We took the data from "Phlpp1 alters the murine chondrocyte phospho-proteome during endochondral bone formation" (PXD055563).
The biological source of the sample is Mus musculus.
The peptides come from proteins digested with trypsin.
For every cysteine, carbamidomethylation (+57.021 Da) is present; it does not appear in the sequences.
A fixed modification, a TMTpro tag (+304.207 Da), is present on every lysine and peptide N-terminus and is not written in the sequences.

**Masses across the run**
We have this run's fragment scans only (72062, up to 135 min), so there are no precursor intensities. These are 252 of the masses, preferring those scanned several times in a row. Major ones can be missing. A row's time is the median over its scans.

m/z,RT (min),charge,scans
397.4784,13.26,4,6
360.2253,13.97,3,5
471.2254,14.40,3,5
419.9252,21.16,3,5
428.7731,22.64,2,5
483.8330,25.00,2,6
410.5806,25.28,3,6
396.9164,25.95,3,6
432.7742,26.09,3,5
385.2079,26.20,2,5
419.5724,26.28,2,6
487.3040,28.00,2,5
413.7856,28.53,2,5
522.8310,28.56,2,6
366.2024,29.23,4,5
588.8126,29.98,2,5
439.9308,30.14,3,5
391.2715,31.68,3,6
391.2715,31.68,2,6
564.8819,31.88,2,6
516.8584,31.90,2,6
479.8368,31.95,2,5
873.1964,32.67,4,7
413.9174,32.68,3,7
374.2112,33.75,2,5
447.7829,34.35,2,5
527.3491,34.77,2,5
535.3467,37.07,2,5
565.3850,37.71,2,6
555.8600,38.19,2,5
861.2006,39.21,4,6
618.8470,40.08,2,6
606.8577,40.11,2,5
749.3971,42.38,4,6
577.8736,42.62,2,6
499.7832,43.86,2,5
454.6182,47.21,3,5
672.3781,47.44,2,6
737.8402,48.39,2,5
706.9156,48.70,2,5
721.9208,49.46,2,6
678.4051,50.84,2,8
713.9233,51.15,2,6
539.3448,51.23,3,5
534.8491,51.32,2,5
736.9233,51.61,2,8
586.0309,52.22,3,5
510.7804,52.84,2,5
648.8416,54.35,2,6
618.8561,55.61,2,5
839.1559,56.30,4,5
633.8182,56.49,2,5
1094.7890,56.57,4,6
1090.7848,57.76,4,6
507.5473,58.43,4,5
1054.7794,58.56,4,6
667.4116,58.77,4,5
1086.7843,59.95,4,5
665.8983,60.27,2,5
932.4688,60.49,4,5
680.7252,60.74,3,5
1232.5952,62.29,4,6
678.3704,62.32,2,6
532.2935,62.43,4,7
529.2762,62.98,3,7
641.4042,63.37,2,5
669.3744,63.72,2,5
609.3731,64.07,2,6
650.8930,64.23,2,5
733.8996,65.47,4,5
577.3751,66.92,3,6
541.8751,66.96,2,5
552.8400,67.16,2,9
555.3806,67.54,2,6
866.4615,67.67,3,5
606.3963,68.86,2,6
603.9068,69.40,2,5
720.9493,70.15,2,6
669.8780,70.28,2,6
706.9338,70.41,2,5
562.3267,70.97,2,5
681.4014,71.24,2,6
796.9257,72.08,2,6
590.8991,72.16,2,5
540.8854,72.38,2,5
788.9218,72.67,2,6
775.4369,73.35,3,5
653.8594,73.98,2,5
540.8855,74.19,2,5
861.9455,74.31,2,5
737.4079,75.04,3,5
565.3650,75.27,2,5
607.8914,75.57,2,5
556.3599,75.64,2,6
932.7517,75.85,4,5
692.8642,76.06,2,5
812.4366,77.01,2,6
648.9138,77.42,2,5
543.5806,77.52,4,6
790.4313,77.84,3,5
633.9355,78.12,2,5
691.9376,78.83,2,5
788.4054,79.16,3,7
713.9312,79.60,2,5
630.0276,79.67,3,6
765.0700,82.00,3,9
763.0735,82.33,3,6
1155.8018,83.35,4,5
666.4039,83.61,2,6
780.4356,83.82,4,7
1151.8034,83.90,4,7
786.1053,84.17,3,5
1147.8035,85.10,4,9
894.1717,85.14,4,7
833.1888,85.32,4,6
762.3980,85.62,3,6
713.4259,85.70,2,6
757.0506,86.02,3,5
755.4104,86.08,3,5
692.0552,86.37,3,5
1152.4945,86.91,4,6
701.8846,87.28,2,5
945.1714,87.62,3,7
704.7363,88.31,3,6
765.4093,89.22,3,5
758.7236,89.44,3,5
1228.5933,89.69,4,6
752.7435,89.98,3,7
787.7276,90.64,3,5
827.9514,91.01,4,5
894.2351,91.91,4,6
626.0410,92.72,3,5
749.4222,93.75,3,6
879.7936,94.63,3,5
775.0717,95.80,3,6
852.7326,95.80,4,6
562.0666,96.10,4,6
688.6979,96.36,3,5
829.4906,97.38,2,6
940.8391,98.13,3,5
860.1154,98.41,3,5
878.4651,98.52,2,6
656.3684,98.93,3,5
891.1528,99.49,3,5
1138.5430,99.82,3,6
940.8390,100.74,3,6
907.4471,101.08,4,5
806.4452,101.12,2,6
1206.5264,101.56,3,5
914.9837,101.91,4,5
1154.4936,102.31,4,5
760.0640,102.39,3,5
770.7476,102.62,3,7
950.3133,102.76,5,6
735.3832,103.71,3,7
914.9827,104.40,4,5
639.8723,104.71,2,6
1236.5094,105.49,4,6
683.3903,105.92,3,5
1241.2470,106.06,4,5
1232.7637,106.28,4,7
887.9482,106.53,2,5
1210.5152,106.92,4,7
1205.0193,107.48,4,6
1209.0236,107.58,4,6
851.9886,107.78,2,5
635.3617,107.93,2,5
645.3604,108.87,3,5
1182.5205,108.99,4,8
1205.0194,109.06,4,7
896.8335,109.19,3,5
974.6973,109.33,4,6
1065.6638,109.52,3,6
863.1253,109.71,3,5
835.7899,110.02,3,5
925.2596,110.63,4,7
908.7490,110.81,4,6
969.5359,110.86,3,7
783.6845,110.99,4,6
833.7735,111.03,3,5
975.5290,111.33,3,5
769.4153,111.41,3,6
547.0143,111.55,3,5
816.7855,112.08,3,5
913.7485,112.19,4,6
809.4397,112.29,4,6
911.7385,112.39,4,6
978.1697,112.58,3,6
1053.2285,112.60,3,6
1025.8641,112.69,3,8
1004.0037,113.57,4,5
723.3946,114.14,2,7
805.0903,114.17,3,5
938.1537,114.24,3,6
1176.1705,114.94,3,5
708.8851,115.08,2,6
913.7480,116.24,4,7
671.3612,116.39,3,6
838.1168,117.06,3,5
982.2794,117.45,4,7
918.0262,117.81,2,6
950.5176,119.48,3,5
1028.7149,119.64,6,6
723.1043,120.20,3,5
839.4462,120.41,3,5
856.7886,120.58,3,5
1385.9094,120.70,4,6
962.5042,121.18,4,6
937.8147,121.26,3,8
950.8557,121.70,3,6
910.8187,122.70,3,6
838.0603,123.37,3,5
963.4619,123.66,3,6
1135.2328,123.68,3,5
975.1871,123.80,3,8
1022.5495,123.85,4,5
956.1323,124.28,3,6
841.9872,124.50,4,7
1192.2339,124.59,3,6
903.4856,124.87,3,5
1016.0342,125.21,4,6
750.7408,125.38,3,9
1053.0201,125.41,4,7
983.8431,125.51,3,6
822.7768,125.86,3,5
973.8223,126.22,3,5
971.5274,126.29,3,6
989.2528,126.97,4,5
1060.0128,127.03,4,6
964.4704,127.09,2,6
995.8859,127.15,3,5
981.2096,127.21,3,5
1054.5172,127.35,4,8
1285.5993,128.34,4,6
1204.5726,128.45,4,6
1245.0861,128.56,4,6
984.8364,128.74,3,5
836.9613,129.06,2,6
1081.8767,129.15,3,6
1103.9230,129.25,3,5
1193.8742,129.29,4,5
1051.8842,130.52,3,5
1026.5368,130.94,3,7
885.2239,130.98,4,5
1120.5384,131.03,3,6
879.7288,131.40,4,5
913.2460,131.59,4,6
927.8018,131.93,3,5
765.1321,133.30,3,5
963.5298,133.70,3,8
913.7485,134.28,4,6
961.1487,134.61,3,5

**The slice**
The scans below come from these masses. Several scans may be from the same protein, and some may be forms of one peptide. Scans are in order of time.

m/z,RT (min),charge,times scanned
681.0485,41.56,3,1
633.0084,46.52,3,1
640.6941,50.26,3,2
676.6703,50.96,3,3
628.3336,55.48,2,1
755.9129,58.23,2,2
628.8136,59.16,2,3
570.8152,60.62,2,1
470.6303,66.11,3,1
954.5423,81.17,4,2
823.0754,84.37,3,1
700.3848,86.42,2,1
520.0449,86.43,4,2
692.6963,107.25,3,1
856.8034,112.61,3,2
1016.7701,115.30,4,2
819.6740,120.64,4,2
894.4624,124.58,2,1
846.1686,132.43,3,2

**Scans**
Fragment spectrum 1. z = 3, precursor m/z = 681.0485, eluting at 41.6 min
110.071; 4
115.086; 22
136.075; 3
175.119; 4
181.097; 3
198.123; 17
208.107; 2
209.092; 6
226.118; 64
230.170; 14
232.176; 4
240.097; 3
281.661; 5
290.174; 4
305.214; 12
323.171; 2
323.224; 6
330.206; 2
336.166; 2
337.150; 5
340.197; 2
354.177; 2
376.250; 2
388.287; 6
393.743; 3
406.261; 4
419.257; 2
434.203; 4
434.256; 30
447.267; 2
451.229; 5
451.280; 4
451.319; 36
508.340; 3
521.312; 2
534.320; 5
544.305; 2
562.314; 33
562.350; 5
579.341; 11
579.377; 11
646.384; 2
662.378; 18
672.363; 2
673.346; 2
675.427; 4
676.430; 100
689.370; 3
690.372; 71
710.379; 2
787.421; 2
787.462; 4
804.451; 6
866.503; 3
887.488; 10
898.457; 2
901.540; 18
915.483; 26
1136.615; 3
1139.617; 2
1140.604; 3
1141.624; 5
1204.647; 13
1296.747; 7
Peaks accounted for: 451.319 -> y1 +K | 579.377 -> y2 +Q | 676.430 -> y3 +P | 901.540 -> y5 +PQ | 434.256 -> b1 +E | 562.314 -> b2 +Q | 690.372 -> b3 +Q | 787.421 -> b4 +P | 915.483 -> b5 +Q | 1140.604 -> b7 +PQ | 562.350 -> y2-NH3 | 330.206 -> y3-NH3²⁺ | 787.462 -> y4-NH3 | 544.305 -> b2-H2O | 672.363 -> b3-H2O | 673.346 -> b3-NH3 | 898.457 -> b5-NH3 | 406.261 -> a1 | 534.320 -> a2 | 662.378 -> a3 | 887.488 -> a5 | 198.123 -> internal QP-CO | 226.118 -> internal QP | 323.171 -> internal PQP | 354.177 -> internal QQP | 451.229 -> internal QPQP | 305.214 -> tag ion
Proposed sequence: EQQPQPQPQPQK (0.99)
From: Alpha-globin transcription factor CP2 (Tfcp2, Q9ERA0)

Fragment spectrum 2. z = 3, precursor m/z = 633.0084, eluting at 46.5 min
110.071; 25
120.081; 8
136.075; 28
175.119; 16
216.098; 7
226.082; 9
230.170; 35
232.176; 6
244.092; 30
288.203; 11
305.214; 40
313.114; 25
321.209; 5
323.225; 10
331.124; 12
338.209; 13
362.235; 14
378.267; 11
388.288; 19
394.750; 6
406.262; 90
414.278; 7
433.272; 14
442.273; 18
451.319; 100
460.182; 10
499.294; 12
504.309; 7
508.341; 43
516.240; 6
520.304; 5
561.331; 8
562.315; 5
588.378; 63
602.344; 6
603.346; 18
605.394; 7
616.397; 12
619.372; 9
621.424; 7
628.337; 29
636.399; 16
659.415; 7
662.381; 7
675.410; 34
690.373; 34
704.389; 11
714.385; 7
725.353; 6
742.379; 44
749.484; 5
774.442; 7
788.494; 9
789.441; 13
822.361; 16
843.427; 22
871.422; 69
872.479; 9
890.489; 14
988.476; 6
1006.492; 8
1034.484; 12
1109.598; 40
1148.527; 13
Peaks accounted for: 451.319 -> y1 +K | 508.341 -> y2 +G | 636.399 -> y3 +Q | 749.484 -> y4 +L | 442.273 -> b1 +H | 499.294 -> b2 +G | 628.337 -> b3 +E | 742.379 -> b4 +N | 871.422 -> b5 +E | 1034.484 -> b6 +Y | 1148.527 -> b7 +N | 619.372 -> y3-NH3 | 725.353 -> b4-NH3 | 414.278 -> a1 | 714.385 -> a4 | 843.427 -> a5 | 1006.492 -> a6 | 110.071 -> immonium H | 136.075 -> immonium Y | 305.214 -> tag ion
Proposed sequence: HGENEYNLQGK (0.99)
From: 6-phosphofructo-2-kinase/fructose-2, 6-biphosphatase 3 splice variant 2 (Pfkfb3, A7UAK5)

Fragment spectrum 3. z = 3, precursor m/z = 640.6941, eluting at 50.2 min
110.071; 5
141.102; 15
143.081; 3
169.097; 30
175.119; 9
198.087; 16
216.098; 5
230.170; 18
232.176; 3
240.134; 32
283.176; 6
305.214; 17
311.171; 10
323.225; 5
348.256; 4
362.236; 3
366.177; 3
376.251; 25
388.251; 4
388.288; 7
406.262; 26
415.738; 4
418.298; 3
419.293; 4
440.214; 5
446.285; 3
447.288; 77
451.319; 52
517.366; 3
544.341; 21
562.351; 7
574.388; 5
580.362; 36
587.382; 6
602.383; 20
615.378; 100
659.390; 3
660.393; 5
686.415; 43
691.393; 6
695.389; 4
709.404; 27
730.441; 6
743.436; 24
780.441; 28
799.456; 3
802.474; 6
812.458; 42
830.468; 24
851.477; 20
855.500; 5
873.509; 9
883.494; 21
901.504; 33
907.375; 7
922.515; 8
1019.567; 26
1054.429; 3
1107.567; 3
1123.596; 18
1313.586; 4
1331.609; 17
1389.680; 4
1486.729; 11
Peaks accounted for: 451.319 -> y1 +K | 580.362 -> y2 +E | 709.404 -> y3 +E | 780.441 -> y4 +A | 851.477 -> y5 +A | 922.515 -> y6 +A | 1019.567 -> y7 +P | 376.251 -> b1 +A | 447.288 -> b2 +A | 544.341 -> b3 +P | 615.378 -> b4 +A | 686.415 -> b5 +A | 743.436 -> b6 +G | 830.468 -> b7 +S | 901.504 -> b8 +A | 562.351 -> y2-H2O | 691.393 -> y3-H2O | 812.458 -> b7-H2O | 883.494 -> b8-H2O | 348.256 -> a1 | 419.293 -> a2 | 587.382 -> a4 | 802.474 -> a7 | 873.509 -> a8 | 141.102 -> internal AP-CO | 143.081 -> internal AA | 169.097 -> internal AP | 198.087 -> internal AGS-H2O | 216.098 -> internal AGS | 240.134 -> internal APA | 311.171 -> internal APAA | 440.214 -> internal PAAAE | 305.214 -> tag ion
Proposed sequence: AAPAAGSAPAAAEEK (0.99)
From: Large ribosomal subunit protein P2 (Rplp2, P99027)

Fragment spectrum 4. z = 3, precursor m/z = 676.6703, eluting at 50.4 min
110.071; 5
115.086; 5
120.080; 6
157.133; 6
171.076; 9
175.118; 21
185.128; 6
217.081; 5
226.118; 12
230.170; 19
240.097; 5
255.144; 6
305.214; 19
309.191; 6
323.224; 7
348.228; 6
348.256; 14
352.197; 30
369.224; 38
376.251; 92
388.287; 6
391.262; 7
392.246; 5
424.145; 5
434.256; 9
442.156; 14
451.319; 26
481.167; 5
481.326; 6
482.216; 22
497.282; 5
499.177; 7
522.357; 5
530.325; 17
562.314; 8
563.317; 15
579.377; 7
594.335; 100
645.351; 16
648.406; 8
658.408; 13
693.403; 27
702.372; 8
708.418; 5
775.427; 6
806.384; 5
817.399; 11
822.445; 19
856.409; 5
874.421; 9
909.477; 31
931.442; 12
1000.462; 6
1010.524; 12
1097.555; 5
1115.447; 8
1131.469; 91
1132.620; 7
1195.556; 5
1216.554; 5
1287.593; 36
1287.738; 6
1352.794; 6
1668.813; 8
Peaks accounted for: 175.118 -> y1 +R | 369.224 -> y3 +PP | 497.282 -> y4 +Q | 594.335 -> y5 +P | 693.403 -> y6 +V | 822.445 -> y7 +E | 909.477 -> y8 +S | 1010.524 -> y9 +T | 1097.555 -> y10 +S | 376.251 -> b1 +A | 530.325 -> b3 +PG | 645.351 -> b4 +N[Deamidated] | 702.372 -> b5 +G | 817.399 -> b6 +D | 874.421 -> b7 +G | 931.442 -> b8 +G | 255.144 -> y2-NH3 | 352.197 -> y3-NH3 | 856.409 -> b7-H2O | 1000.462 -> b9-H2O | 348.256 -> a1 | 217.081 -> internal SE | 226.118 -> internal PQ | 442.156 -> internal PGN[Deamidated]GD | 499.177 -> internal PGN[Deamidated]GDG | 305.214 -> tag ion
Proposed sequence: APGN[Deamidated]GDGGSTSEVPQPPR (0.99)
From: Mortality factor 4-like protein 2 (Morf4l2, Q9R0Q4)

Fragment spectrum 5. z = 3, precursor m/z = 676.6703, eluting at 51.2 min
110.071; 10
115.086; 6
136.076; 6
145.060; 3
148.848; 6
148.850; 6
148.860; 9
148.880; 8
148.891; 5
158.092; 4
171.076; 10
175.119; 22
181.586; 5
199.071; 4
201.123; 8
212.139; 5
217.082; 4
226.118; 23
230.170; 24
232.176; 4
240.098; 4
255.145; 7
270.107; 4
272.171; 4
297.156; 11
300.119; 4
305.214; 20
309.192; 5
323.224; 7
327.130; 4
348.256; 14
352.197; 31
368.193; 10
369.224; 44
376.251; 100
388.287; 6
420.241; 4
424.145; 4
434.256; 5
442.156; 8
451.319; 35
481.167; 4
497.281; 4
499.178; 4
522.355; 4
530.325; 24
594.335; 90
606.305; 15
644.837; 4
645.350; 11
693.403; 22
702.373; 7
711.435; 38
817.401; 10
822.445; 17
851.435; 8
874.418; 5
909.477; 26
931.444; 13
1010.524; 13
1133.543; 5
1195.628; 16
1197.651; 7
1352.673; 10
Same precursor as scan 4. The peaks in common include that scan's y1, y3, y4, y5, y6, y7, y8 and y9.
Peaks accounted for: 175.119 -> y1 +R | 272.171 -> y2 +P | 369.224 -> y3 +P | 497.281 -> y4 +Q | 594.335 -> y5 +P | 693.403 -> y6 +V | 822.445 -> y7 +E | 909.477 -> y8 +S | 1010.524 -> y9 +T | 606.305 -> y12²⁺ +GGS | 376.251 -> b1 +A | 530.325 -> b3 +PG | 645.350 -> b4 +N[Deamidated] | 702.373 -> b5 +G | 817.401 -> b6 +D | 874.418 -> b7 +G | 931.444 -> b8 +G | 158.092 -> y1-NH3 | 255.145 -> y2-NH3 | 352.197 -> y3-NH3 | 348.256 -> a1 | 145.060 -> internal GS | 199.071 -> internal SE-H2O | 217.082 -> internal SE | 226.118 -> internal PQ | 270.107 -> internal PGN[Deamidated] | 327.130 -> internal PGN[Deamidated]G | 442.156 -> internal PGN[Deamidated]GD | 499.178 -> internal PGN[Deamidated]GDG | 305.214 -> tag ion
Proposed sequence: APGN[Deamidated]GDGGSTSEVPQPPR (0.99)
From: Mortality factor 4-like protein 2 (Morf4l2, Q9R0Q4)

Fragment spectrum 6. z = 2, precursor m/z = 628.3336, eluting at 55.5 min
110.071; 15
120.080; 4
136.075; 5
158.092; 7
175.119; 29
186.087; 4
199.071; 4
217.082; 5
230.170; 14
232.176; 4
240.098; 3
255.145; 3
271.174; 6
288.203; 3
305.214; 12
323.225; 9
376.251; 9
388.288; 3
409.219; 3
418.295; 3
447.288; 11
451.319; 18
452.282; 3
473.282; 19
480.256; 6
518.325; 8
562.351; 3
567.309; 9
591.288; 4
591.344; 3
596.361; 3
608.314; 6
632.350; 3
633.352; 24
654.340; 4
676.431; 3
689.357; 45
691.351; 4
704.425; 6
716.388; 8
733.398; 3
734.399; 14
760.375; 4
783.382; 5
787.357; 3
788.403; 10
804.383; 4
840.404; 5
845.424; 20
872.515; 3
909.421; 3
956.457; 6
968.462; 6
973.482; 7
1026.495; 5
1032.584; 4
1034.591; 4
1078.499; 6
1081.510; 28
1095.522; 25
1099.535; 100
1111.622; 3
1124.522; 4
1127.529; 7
Peaks accounted for: 175.119 -> y1 +R | 288.203 -> y2 +L | 473.282 -> y4 +GQ | 689.357 -> y6 +SE | 804.383 -> y7 +D | 452.282 -> b1 +F | 567.309 -> b2 +D | 654.340 -> b3 +S | 783.382 -> b4 +E | 840.404 -> b5 +G | 968.462 -> b6 +Q | 158.092 -> y1-NH3 | 271.174 -> y2-NH3 | 787.357 -> y7-NH3 | 120.080 -> immonium F | 305.214 -> tag ion
Proposed sequence: FDSEGQLR (0.99)
From: Phosphoenolpyruvate carboxykinase [GTP], mitochondrial (Pck2, Q8BH04)
Likely co-fragmented peptide: AAADTLQGPM[Oxidation]QAAYR (3+), giving 409.219 -> y3 | 447.288 -> b2 | 480.256 -> y4 | 518.325 -> b3 | 608.314 -> y5 | 633.352 -> b4 | 734.399 -> b5 | 909.421 -> y8

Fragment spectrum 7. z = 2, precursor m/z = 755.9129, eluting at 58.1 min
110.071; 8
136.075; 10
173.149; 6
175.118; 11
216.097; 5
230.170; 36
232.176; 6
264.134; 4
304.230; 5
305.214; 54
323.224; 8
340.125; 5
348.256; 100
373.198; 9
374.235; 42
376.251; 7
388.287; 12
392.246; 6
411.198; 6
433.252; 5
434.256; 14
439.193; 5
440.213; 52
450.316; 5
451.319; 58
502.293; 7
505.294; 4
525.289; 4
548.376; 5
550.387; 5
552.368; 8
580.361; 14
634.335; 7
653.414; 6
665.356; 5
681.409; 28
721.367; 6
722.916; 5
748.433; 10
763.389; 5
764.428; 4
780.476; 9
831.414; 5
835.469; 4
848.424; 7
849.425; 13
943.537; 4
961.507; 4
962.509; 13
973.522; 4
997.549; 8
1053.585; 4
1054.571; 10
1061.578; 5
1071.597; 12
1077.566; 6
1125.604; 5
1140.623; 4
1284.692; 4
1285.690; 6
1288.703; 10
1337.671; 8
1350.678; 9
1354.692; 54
Peaks accounted for: 175.118 -> y1 +R | 748.433 -> y6 | 835.469 -> y7 +S | 1077.566 -> y9 +QN | 434.256 -> b1 +E | 763.389 -> b4 +QNS | 973.522 -> b6 +PI | 136.075 -> immonium Y | 305.214 -> tag ion
Proposed sequence: EQNSPIYISR (0.90)
From: Protein lin-7 homolog C (Lin7c, O88952) (or a close relative)
Likely co-fragmented peptide: EAESQLVK (2+), giving 451.319 -> y1 | 505.294 -> b2 | 550.387 -> y2 | 634.335 -> b3 | 721.367 -> b4 | 849.425 -> b5 | 962.509 -> b6 | 1061.578 -> b7

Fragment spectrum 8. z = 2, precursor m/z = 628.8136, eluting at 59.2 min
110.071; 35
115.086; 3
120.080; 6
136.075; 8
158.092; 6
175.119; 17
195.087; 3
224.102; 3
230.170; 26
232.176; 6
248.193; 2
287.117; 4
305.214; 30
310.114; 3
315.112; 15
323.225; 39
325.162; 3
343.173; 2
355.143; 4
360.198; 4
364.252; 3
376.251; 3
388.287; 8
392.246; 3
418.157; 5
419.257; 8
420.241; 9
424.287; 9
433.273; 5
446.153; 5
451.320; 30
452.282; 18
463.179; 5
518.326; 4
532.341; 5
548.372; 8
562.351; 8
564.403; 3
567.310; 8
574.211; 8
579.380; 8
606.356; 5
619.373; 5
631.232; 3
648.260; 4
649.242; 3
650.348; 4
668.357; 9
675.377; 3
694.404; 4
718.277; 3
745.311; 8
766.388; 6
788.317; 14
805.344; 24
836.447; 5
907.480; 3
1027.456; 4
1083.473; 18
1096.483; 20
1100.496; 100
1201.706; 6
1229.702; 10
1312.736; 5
Peaks accounted for: 175.119 -> y1 +R | 360.198 -> y3 +QG | 805.344 -> y7 | 452.282 -> b1 +F | 606.356 -> b3 +PG | 766.388 -> b4 +C | 158.092 -> y1-NH3 | 343.173 -> y3-NH3 | 788.317 -> y7-NH3 | 424.287 -> a1 | 120.080 -> immonium F | 305.214 -> tag ion
Proposed sequence: FPGCMQGR (0.99)
From: Phosphoenolpyruvate carboxykinase [GTP], mitochondrial (Pck2, Q8BH04)

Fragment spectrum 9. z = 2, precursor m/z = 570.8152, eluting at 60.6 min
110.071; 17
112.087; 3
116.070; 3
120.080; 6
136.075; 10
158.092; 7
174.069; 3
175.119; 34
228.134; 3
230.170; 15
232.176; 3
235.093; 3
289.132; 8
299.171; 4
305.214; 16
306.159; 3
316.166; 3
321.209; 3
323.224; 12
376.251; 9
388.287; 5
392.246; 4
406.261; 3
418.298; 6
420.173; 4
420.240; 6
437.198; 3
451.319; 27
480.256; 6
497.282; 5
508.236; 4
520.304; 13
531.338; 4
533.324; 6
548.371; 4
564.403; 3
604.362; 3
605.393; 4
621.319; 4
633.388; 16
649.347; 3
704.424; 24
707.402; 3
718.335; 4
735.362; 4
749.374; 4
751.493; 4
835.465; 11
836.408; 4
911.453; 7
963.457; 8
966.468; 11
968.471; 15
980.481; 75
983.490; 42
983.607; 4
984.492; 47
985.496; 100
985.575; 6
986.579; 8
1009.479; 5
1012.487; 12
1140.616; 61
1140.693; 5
Peaks accounted for: 175.119 -> y1 +R | 306.159 -> y2 +M | 437.198 -> y3 +M | 508.236 -> y4 +A | 621.319 -> y5 +L | 735.362 -> y6 +N | 406.261 -> b1 +T | 520.304 -> b2 +N | 633.388 -> b3 +L | 704.424 -> b4 +A | 835.465 -> b5 +M | 158.092 -> y1-NH3 | 289.132 -> y2-NH3 | 420.173 -> y3-NH3 | 718.335 -> y6-NH3 | 605.393 -> a3 | 1140.616 -> precursor | 112.087 -> immonium R-NH3 | 305.214 -> tag ion
Proposed sequence: TNLAMMR (0.99)
From: Phosphoenolpyruvate carboxykinase [GTP], mitochondrial (Pck2, Q8BH04)

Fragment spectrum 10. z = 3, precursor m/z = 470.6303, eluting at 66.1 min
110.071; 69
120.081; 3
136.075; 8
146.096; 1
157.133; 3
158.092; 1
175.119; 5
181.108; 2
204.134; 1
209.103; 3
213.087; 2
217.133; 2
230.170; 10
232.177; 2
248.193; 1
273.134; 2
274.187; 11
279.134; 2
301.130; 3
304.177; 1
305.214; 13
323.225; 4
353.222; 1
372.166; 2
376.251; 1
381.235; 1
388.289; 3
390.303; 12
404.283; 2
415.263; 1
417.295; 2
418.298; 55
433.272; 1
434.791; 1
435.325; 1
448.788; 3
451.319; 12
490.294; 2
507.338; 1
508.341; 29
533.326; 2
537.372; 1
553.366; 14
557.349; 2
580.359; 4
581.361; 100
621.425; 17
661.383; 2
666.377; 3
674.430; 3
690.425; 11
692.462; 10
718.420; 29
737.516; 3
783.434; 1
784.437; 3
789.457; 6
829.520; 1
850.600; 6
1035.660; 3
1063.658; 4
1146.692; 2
Peaks accounted for: 451.319 -> y1 +K | 508.341 -> y2 +G | 621.425 -> y3 +L | 692.462 -> y4 +A | 829.520 -> y5 +H | 415.263 -> y5²⁺ | 418.298 -> b1 +L | 581.361 -> b2 +Y | 718.420 -> b3 +H | 789.457 -> b4 +A | 390.303 -> a1 | 553.366 -> a2 | 690.425 -> a3 | 181.108 -> internal HA-CO | 209.103 -> internal HA | 273.134 -> internal YH-CO | 301.130 -> internal YH | 372.166 -> internal YHA | 110.071 -> immonium H | 136.075 -> immonium Y | 305.214 -> tag ion
Proposed sequence: LYHALGK (0.99)
From: Anaphase-promoting complex subunit 5 (Anapc5, Q8BTZ4)

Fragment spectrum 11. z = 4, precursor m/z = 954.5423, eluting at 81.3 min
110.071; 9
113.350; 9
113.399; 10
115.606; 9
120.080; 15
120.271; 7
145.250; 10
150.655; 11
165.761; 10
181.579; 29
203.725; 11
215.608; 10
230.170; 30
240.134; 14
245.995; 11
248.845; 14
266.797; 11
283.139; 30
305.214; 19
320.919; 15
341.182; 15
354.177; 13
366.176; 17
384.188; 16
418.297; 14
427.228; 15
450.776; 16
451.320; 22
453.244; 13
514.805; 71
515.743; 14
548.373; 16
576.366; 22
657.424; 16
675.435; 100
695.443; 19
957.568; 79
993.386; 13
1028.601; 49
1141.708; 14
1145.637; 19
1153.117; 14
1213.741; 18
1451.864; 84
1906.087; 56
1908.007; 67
Peaks accounted for: 451.320 -> y1 +K | 1141.708 -> y4 +EEK | 1451.864 -> y8 | 1906.087 -> y14 | 418.297 -> b1 +L | 576.366 -> b3 +AS | 675.435 -> b4 +V | 957.568 -> b8 | 1028.601 -> b9 +A | 657.424 -> b4-H2O | 548.373 -> a3 | 240.134 -> internal AAP | 283.139 -> internal PAGG | 354.177 -> internal PAGGA | 384.188 -> internal PGSAA | 453.244 -> internal PAGGAV | 305.214 -> tag ion
Proposed sequence: LASVPAGGAVAVSAAPGSAAPAAGSAPAAAEEKK (0.90)
From: Large ribosomal subunit protein P2 (Rplp2, P99027)

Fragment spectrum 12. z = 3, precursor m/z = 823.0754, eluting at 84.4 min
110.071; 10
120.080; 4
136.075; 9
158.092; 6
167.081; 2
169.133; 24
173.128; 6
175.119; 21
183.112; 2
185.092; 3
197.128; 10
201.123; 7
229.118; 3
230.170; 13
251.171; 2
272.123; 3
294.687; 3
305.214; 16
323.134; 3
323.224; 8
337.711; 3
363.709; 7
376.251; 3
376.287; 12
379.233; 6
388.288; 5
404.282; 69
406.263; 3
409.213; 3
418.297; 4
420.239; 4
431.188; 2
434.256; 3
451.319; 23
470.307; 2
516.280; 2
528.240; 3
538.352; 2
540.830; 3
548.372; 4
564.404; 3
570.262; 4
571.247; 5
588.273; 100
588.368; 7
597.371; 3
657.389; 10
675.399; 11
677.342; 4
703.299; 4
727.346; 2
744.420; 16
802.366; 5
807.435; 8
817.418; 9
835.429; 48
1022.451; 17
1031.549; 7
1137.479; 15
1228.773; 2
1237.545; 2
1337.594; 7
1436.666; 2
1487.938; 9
Peaks accounted for: 175.119 -> y1 +R | 588.273 -> y6 | 703.299 -> y7 +D | 802.366 -> y8 +V | 1022.451 -> y10 +GY | 1137.479 -> y11 +D | 1337.594 -> y13 +TV | 1436.666 -> y14 +V | 404.282 -> b1 +V | 588.368 -> b3 +PS | 675.399 -> b4 +S | 835.429 -> b5 +C | 1031.549 -> b7 +PV | 158.092 -> y1-NH3 | 570.262 -> y6-H2O | 571.247 -> y6-NH3 | 657.389 -> b4-H2O | 817.418 -> b5-H2O | 376.287 -> a1 | 807.435 -> a5 | 167.081 -> internal PS-H2O | 169.133 -> internal PV-CO | 173.128 -> internal VT-CO | 183.112 -> internal VT-H2O | 185.092 -> internal PS | 197.128 -> internal PV | 201.123 -> internal VT | 272.123 -> internal PSS | 136.075 -> immonium Y | 305.214 -> tag ion
Proposed sequence: VPSSCPVVTVDGYVDPSGGDR (0.99)
From: Mothers against decapentaplegic homolog 4 (Smad4, P97471)

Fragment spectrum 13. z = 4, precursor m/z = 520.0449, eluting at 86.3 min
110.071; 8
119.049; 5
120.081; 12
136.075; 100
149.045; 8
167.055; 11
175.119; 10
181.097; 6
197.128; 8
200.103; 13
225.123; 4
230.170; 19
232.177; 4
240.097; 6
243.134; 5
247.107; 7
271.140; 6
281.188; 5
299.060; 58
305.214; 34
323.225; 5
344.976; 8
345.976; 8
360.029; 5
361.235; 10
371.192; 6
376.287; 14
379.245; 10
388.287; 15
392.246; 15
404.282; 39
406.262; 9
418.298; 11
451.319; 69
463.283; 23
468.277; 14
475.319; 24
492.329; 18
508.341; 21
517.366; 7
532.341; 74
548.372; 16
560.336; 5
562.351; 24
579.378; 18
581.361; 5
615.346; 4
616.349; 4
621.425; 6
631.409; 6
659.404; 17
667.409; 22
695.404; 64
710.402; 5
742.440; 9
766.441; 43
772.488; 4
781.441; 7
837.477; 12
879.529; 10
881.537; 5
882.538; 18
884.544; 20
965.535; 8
Peaks accounted for: 451.319 -> y1 +K | 579.378 -> y2 +Q | 742.440 -> y3 +Y | 404.282 -> b1 +V | 475.319 -> b2 +A | 532.341 -> b3 +G | 695.404 -> b4 +Y | 766.441 -> b5 +A | 837.477 -> b6 +A | 965.535 -> b7 +Q | 562.351 -> y2-NH3 | 376.287 -> a1 | 667.409 -> a4 | 200.103 -> internal AQ | 225.123 -> internal LE-H2O | 243.134 -> internal LE | 271.140 -> internal AAQ | 371.192 -> internal QLE | 136.075 -> immonium Y | 305.214 -> tag ion
Proposed sequence: VAGYAAQLEQYQK (0.99)
From: Alpha-soluble NSF attachment protein (Napa, Q9DB05)

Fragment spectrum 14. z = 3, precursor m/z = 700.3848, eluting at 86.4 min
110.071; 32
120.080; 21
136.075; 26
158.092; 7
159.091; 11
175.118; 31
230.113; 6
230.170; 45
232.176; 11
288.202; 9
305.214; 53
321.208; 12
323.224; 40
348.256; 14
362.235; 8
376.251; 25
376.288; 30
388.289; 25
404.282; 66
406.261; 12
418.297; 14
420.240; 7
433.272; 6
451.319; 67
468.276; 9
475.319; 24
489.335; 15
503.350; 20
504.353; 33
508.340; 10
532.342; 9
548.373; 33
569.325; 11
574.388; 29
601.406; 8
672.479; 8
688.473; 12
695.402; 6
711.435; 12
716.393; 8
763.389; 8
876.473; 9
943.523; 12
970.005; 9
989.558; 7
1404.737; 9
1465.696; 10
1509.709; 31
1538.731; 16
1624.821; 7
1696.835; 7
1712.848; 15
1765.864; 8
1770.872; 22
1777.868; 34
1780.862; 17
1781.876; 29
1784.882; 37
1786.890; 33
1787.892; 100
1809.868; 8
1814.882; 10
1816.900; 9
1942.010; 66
Peaks accounted for: no ion series assigned
Proposed sequence: no peptide assigned

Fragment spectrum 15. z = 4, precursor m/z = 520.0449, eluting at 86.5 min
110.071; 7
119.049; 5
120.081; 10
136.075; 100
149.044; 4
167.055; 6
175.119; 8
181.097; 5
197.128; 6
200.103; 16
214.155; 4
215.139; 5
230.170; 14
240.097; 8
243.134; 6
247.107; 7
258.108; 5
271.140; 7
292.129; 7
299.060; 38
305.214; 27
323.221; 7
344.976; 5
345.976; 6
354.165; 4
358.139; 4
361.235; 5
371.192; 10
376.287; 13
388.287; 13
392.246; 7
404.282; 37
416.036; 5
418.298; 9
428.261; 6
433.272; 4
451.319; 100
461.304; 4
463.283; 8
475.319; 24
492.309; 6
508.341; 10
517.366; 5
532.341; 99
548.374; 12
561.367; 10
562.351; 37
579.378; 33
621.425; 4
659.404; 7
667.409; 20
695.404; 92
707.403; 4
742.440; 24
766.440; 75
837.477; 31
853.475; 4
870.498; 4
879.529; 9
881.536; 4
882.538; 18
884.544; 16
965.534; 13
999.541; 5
The same precursor as scan 13 and at about the same time. Shared peaks include scan 13's b3, b4, b5, b6, b7, y1, y2 and y3.
Peaks accounted for: 451.319 -> y1 +K | 579.378 -> y2 +Q | 742.440 -> y3 +Y | 870.498 -> y4 +Q | 999.541 -> y5 +E | 404.282 -> b1 +V | 475.319 -> b2 +A | 532.341 -> b3 +G | 695.404 -> b4 +Y | 766.440 -> b5 +A | 837.477 -> b6 +A | 965.534 -> b7 +Q | 561.367 -> y2-H2O | 562.351 -> y2-NH3 | 853.475 -> y4-NH3 | 376.287 -> a1 | 667.409 -> a4 | 200.103 -> internal AQ | 215.139 -> internal LE-CO | 240.097 -> internal EQ-H2O | 243.134 -> internal LE | 258.108 -> internal EQ | 271.140 -> internal AAQ | 292.129 -> internal QY | 371.192 -> internal QLE | 136.075 -> immonium Y | 305.214 -> tag ion
Proposed sequence: VAGYAAQLEQYQK (0.99)
From: Alpha-soluble NSF attachment protein (Napa, Q9DB05)

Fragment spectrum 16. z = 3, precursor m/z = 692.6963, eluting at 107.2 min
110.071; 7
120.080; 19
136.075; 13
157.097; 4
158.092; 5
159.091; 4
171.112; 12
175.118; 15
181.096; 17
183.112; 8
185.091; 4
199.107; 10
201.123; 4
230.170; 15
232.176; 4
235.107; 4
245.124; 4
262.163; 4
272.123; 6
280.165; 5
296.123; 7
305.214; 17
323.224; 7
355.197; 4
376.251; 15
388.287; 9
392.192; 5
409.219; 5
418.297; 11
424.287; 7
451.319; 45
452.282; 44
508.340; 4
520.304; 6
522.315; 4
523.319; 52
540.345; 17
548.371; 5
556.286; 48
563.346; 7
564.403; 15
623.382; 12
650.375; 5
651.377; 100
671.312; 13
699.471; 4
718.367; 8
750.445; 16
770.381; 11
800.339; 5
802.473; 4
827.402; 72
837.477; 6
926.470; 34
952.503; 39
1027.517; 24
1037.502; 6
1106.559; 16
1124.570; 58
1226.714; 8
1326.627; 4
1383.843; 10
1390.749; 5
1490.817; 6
Peaks accounted for: 175.118 -> y1 +R | 409.219 -> y3 +FS | 556.286 -> y4 +F | 671.312 -> y5 +D | 770.381 -> y6 +V | 827.402 -> y7 +G | 926.470 -> y8 +V | 1027.517 -> y9 +T | 1124.570 -> y10 +P | 1326.627 -> y12 +SD | 452.282 -> b1 +F | 523.319 -> b2 +A | 651.377 -> b3 +Q | 750.445 -> b4 +V | 837.477 -> b5 +S | 952.503 -> b6 +D | 158.092 -> y1-NH3 | 245.124 -> y2-NH3 | 392.192 -> y3-NH3 | 1106.559 -> y10-H2O | 424.287 -> a1 | 623.382 -> a3 | 157.097 -> internal VG | 171.112 -> internal PT-CO | 181.096 -> internal PT-H2O | 183.112 -> internal TV-H2O | 199.107 -> internal PT | 201.123 -> internal TV | 235.107 -> internal FS | 272.123 -> internal GVD | 355.197 -> internal PTVG | 120.080 -> immonium F | 305.214 -> tag ion
Proposed sequence: FAQVSDPTVGVDFFSR (0.99)
From: Ras-related protein Rab-39B (Rab39b, Q8BHC1)

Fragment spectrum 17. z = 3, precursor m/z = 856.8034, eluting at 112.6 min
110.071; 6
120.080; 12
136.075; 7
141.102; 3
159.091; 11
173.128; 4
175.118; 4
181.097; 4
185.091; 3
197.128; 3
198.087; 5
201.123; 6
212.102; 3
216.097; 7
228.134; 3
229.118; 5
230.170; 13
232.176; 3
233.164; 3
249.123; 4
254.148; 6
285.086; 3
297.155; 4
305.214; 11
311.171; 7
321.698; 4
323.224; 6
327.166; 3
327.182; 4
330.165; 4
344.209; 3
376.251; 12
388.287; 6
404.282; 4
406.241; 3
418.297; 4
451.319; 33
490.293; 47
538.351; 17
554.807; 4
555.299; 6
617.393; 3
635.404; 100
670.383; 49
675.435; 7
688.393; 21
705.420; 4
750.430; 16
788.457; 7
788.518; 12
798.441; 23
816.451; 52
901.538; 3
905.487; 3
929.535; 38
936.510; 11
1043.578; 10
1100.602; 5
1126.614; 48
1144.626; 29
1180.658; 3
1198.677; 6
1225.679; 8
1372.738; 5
Peaks accounted for: 451.319 -> y1 +K | 538.351 -> y2 +S | 635.404 -> y3 +P | 750.430 -> y4 +D | 936.510 -> y5 +W | 376.251 -> b1 +A | 490.293 -> b2 +N | 688.393 -> b4 +PT | 816.451 -> b5 +Q | 929.535 -> b6 +L | 1043.578 -> b7 +N | 1144.626 -> b8 +T | 1372.738 -> b10 +VE | 617.393 -> y3-H2O | 670.383 -> b4-H2O | 798.441 -> b5-H2O | 1126.614 -> b8-H2O | 1225.679 -> b9-H2O | 788.457 -> a5 | 901.538 -> a6 | 173.128 -> internal TV-CO | 185.091 -> internal PS | 198.087 -> internal NT-H2O | 201.123 -> internal TV | 212.102 -> internal NP | 216.097 -> internal NT | 228.134 -> internal LN | 229.118 -> internal VE | 327.166 -> internal PTQ | 330.165 -> internal TVE | 120.080 -> immonium F | 159.091 -> immonium W | 305.214 -> tag ion
Proposed sequence: ANPTQLNTVEFLWDPSK (0.99)
From: Alpha-globin transcription factor CP2 (Tfcp2, Q9ERA0)

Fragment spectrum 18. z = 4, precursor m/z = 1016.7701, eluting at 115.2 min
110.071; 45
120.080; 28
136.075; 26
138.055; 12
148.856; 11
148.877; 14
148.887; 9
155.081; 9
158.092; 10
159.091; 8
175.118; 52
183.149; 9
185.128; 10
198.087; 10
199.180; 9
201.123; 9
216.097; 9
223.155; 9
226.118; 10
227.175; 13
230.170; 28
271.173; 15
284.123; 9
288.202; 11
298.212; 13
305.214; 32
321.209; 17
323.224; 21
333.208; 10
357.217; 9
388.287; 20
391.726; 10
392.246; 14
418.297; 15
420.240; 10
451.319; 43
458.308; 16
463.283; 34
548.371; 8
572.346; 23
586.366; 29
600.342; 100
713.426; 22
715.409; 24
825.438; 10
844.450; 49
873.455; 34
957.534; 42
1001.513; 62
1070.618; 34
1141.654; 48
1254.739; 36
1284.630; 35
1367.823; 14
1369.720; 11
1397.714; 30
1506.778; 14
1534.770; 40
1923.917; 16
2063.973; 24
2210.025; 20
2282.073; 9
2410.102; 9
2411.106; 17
Peaks accounted for: 175.118 -> y1 +R | 288.202 -> y2 +I | 458.308 -> y4 +GL | 586.366 -> y5 +Q | 715.409 -> y6 +E | 844.450 -> y7 +E | 957.534 -> y8 +L | 1070.618 -> y9 +L | 1141.654 -> y10 +A | 1254.739 -> y11 +L | 1367.823 -> y12 +I | 392.246 -> b1 +S | 463.283 -> b2 +A | 600.342 -> b3 +H | 713.426 -> b4 +L | 357.217 -> b4²⁺ | 873.455 -> b5 +C | 1001.513 -> b6 +Q | 1284.630 -> b9 +PEG | 1397.714 -> b10 +I | 1534.770 -> b11 +H | 2210.025 -> b17 | 2410.102 -> b19 +AE | 158.092 -> y1-NH3 | 271.173 -> y2-NH3 | 2063.973 -> b16-NH3 | 572.346 -> a3 | 1369.720 -> a10 | 1506.778 -> a11 | 185.128 -> internal AI | 198.087 -> internal NT-H2O | 199.180 -> internal IL-CO | 216.097 -> internal NT | 226.118 -> internal QP | 227.175 -> internal IL | 284.123 -> internal PEG | 298.212 -> internal AIL | 110.071 -> immonium H | 305.214 -> tag ion | 2411.106 -> b19 M+1
Proposed sequence: SAHLCQPEGIHICDGTEAENTAILALLEEQGLIR via the M+1 peak (0.98)
From: Phosphoenolpyruvate carboxykinase [GTP], mitochondrial (Pck2, Q8BH04)

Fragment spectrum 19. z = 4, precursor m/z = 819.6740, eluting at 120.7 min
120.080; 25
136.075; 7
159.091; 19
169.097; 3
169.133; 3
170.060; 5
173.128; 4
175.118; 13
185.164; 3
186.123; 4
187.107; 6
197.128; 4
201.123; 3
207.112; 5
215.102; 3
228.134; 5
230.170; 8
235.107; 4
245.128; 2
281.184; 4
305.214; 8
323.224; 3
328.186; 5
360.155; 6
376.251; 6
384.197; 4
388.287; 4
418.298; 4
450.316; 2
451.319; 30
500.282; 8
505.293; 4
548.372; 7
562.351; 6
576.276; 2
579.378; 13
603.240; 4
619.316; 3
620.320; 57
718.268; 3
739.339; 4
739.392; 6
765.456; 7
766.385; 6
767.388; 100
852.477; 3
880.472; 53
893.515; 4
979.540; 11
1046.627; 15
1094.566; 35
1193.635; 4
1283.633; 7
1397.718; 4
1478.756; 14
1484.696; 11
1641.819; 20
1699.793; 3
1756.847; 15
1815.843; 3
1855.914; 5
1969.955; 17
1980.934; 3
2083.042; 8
Peaks accounted for: 175.118 -> y1 +R | 500.282 -> y4 +PID | 1046.627 -> y6 +KN | 1478.756 -> y10 | 1641.819 -> y11 +Y | 1756.847 -> y12 +D | 1855.914 -> y13 +V | 1969.955 -> y14 +N | 2083.042 -> y15 +I | 766.385 -> y17³⁺ +DV | 376.251 -> b1 +A | 505.293 -> b2 +E | 620.320 -> b3 +D | 767.388 -> b4 +F | 880.472 -> b5 +I | 979.540 -> b6 +V | 1094.566 -> b7 +D | 1193.635 -> b8 +V | 739.392 -> a4 | 852.477 -> a5 | 187.107 -> internal VD-CO | 215.102 -> internal VD | 228.134 -> internal IN | 328.186 -> internal IVD | 120.080 -> immonium F | 136.075 -> immonium Y | 305.214 -> tag ion
Proposed sequence: AEDFIVDVINVDYGMEDKNPIDR (0.99)
From: Deoxynucleoside triphosphate triphosphohydrolase SAMHD1 (Samhd1, Q60710)

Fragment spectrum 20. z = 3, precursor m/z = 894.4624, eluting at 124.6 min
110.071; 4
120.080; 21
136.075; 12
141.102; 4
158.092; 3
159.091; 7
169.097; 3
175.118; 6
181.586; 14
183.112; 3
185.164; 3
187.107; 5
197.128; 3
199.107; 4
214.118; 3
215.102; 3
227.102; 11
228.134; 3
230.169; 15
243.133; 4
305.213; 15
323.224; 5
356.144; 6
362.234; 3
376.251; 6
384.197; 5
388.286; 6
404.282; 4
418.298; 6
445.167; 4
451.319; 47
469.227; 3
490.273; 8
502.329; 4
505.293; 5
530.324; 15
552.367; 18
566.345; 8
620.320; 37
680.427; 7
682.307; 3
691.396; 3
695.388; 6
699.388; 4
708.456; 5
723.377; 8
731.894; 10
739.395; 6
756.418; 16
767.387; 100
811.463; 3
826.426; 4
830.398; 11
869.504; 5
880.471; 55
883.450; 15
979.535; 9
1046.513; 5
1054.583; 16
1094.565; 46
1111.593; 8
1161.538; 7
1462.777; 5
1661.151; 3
Peaks accounted for: 451.319 -> y1 +K | 566.345 -> y2 +D | 695.388 -> y3 +E | 826.426 -> y4 +M | 883.450 -> y5 +G | 1046.513 -> y6 +Y | 1161.538 -> y7 +D | 376.251 -> b1 +A | 505.293 -> b2 +E | 620.320 -> b3 +D | 767.387 -> b4 +F | 880.471 -> b5 +I | 979.535 -> b6 +V | 1094.565 -> b7 +D | 739.395 -> a4 | 187.107 -> internal VD-CO | 214.118 -> internal NV | 215.102 -> internal VD | 228.134 -> internal IN | 120.080 -> immonium F | 136.075 -> immonium Y | 305.213 -> tag ion
Proposed sequence: AEDFIVDVINVDYGMEDK via the M+1 peak (0.99)
From: Deoxynucleoside triphosphate triphosphohydrolase SAMHD1 (Samhd1, Q60710)

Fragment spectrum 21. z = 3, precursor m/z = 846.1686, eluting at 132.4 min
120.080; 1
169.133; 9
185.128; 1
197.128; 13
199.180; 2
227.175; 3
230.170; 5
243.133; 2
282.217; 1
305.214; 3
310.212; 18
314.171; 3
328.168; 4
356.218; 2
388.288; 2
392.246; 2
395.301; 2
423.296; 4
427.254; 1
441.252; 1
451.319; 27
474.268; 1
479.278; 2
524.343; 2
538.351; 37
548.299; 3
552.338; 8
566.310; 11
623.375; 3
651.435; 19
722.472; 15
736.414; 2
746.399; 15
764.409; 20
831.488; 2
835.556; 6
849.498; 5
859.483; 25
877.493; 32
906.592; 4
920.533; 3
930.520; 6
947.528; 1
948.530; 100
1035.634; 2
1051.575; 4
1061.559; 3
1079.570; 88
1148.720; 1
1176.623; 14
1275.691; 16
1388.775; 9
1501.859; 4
Peaks accounted for: 451.319 -> y1 +K | 538.351 -> y2 +S | 651.435 -> y3 +L | 722.472 -> y4 +A | 835.556 -> y5 +L | 906.592 -> y6 +A | 1035.634 -> y7 +E | 1148.720 -> y8 +L | 392.246 -> b1 +S | 479.278 -> b2 +S | 566.310 -> b3 +S | 764.409 -> b5 +PT | 877.493 -> b6 +I | 948.530 -> b7 +A | 1079.570 -> b8 +M | 1176.623 -> b9 +P | 1275.691 -> b10 +V | 1388.775 -> b11 +L | 1501.859 -> b12 +L | 548.299 -> b3-H2O | 746.399 -> b5-H2O | 859.483 -> b6-H2O | 930.520 -> b7-H2O | 1061.559 -> b8-H2O | 736.414 -> a5 | 849.498 -> a6 | 920.533 -> a7 | 1051.575 -> a8 | 169.133 -> internal PV-CO | 185.128 -> internal IA | 197.128 -> internal PV | 199.180 -> internal LL-CO | 227.175 -> internal LL | 243.133 -> internal LE | 310.212 -> internal PVL | 314.171 -> internal LEA | 328.168 -> internal MPV | 356.218 -> internal LLE | 423.296 -> internal PVLL | 427.254 -> internal LLEA | 441.252 -> internal MPVL | 552.338 -> internal PVLLE | 623.375 -> internal PVLLEA | 305.214 -> tag ion
Proposed sequence: SSSPTIAMPVLLEALALSK (0.99)
From: Anaphase-promoting complex subunit 5 (Anapc5, Q8BTZ4)

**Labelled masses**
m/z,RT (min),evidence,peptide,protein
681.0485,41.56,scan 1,EQQPQPQPQPQK,Tfcp2
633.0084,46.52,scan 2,HGENEYNLQGK,Pfkfb3
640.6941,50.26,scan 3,AAPAAGSAPAAAEEK,Rplp2
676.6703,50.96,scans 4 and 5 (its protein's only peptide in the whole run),APGN[Deamidated]GDGGSTSEVPQPPR,Morf4l2 (rests on one peptide)
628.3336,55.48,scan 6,FDSEGQLR,Pck2
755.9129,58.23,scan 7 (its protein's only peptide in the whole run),EQNSPIYISR,Lin7c (or a close relative) (rests on one peptide)
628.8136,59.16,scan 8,FPGCMQGR,Pck2
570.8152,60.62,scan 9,TNLAMMR,Pck2
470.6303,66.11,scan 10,LYHALGK,Anapc5
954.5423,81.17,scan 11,LASVPAGGAVAVSAAPGSAAPAAGSAPAAAEEKK,Rplp2
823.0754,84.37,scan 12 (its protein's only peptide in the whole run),VPSSCPVVTVDGYVDPSGGDR,Smad4 (rests on one peptide)
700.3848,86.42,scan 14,unknown,-
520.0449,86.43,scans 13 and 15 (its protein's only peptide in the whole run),VAGYAAQLEQYQK,Napa (rests on one peptide)
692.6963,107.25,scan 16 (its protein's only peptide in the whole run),FAQVSDPTVGVDFFSR,Rab39b (rests on one peptide)
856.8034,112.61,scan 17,ANPTQLNTVEFLWDPSK,Tfcp2
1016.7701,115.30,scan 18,SAHLCQPEGIHICDGTEAENTAILALLEEQGLIR via the M+1 peak,Pck2
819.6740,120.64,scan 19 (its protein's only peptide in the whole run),AEDFIVDVINVDYGMEDKNPIDR,Samhd1 (rests on one peptide)
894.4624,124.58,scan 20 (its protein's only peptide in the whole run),AEDFIVDVINVDYGMEDK via the M+1 peak,Samhd1 (rests on one peptide)
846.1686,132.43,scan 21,SSSPTIAMPVLLEALALSK,Anapc5

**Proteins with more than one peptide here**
- Scans 1 and 17: 2 peptides of Alpha-globin transcription factor CP2 (Tfcp2, Q9ERA0). These scans cover residues 165-181 and 403-414 of its 502 residues.
- Scans 3 and 11: 2 peptides of Large ribosomal subunit protein P2 (Rplp2, P99027). These scans cover residues 62-95 of its 115 residues.
- Scans 6, 8, 9 and 18: 4 peptides of Phosphoenolpyruvate carboxykinase [GTP], mitochondrial (Pck2, Q8BH04). These scans cover residues 51-84, 148-155, 309-315 and 335-342 of its 640 residues.
- Scans 10 and 21: 2 peptides of Anaphase-promoting complex subunit 5 (Anapc5, Q8BTZ4). These scans cover residues 579-597 and 705-711 of its 740 residues.
- Scans 19 and 20: 2 peptides of Deoxynucleoside triphosphate triphosphohydrolase SAMHD1 (Samhd1, Q60710). These scans cover residues 537-559 of its 658 residues.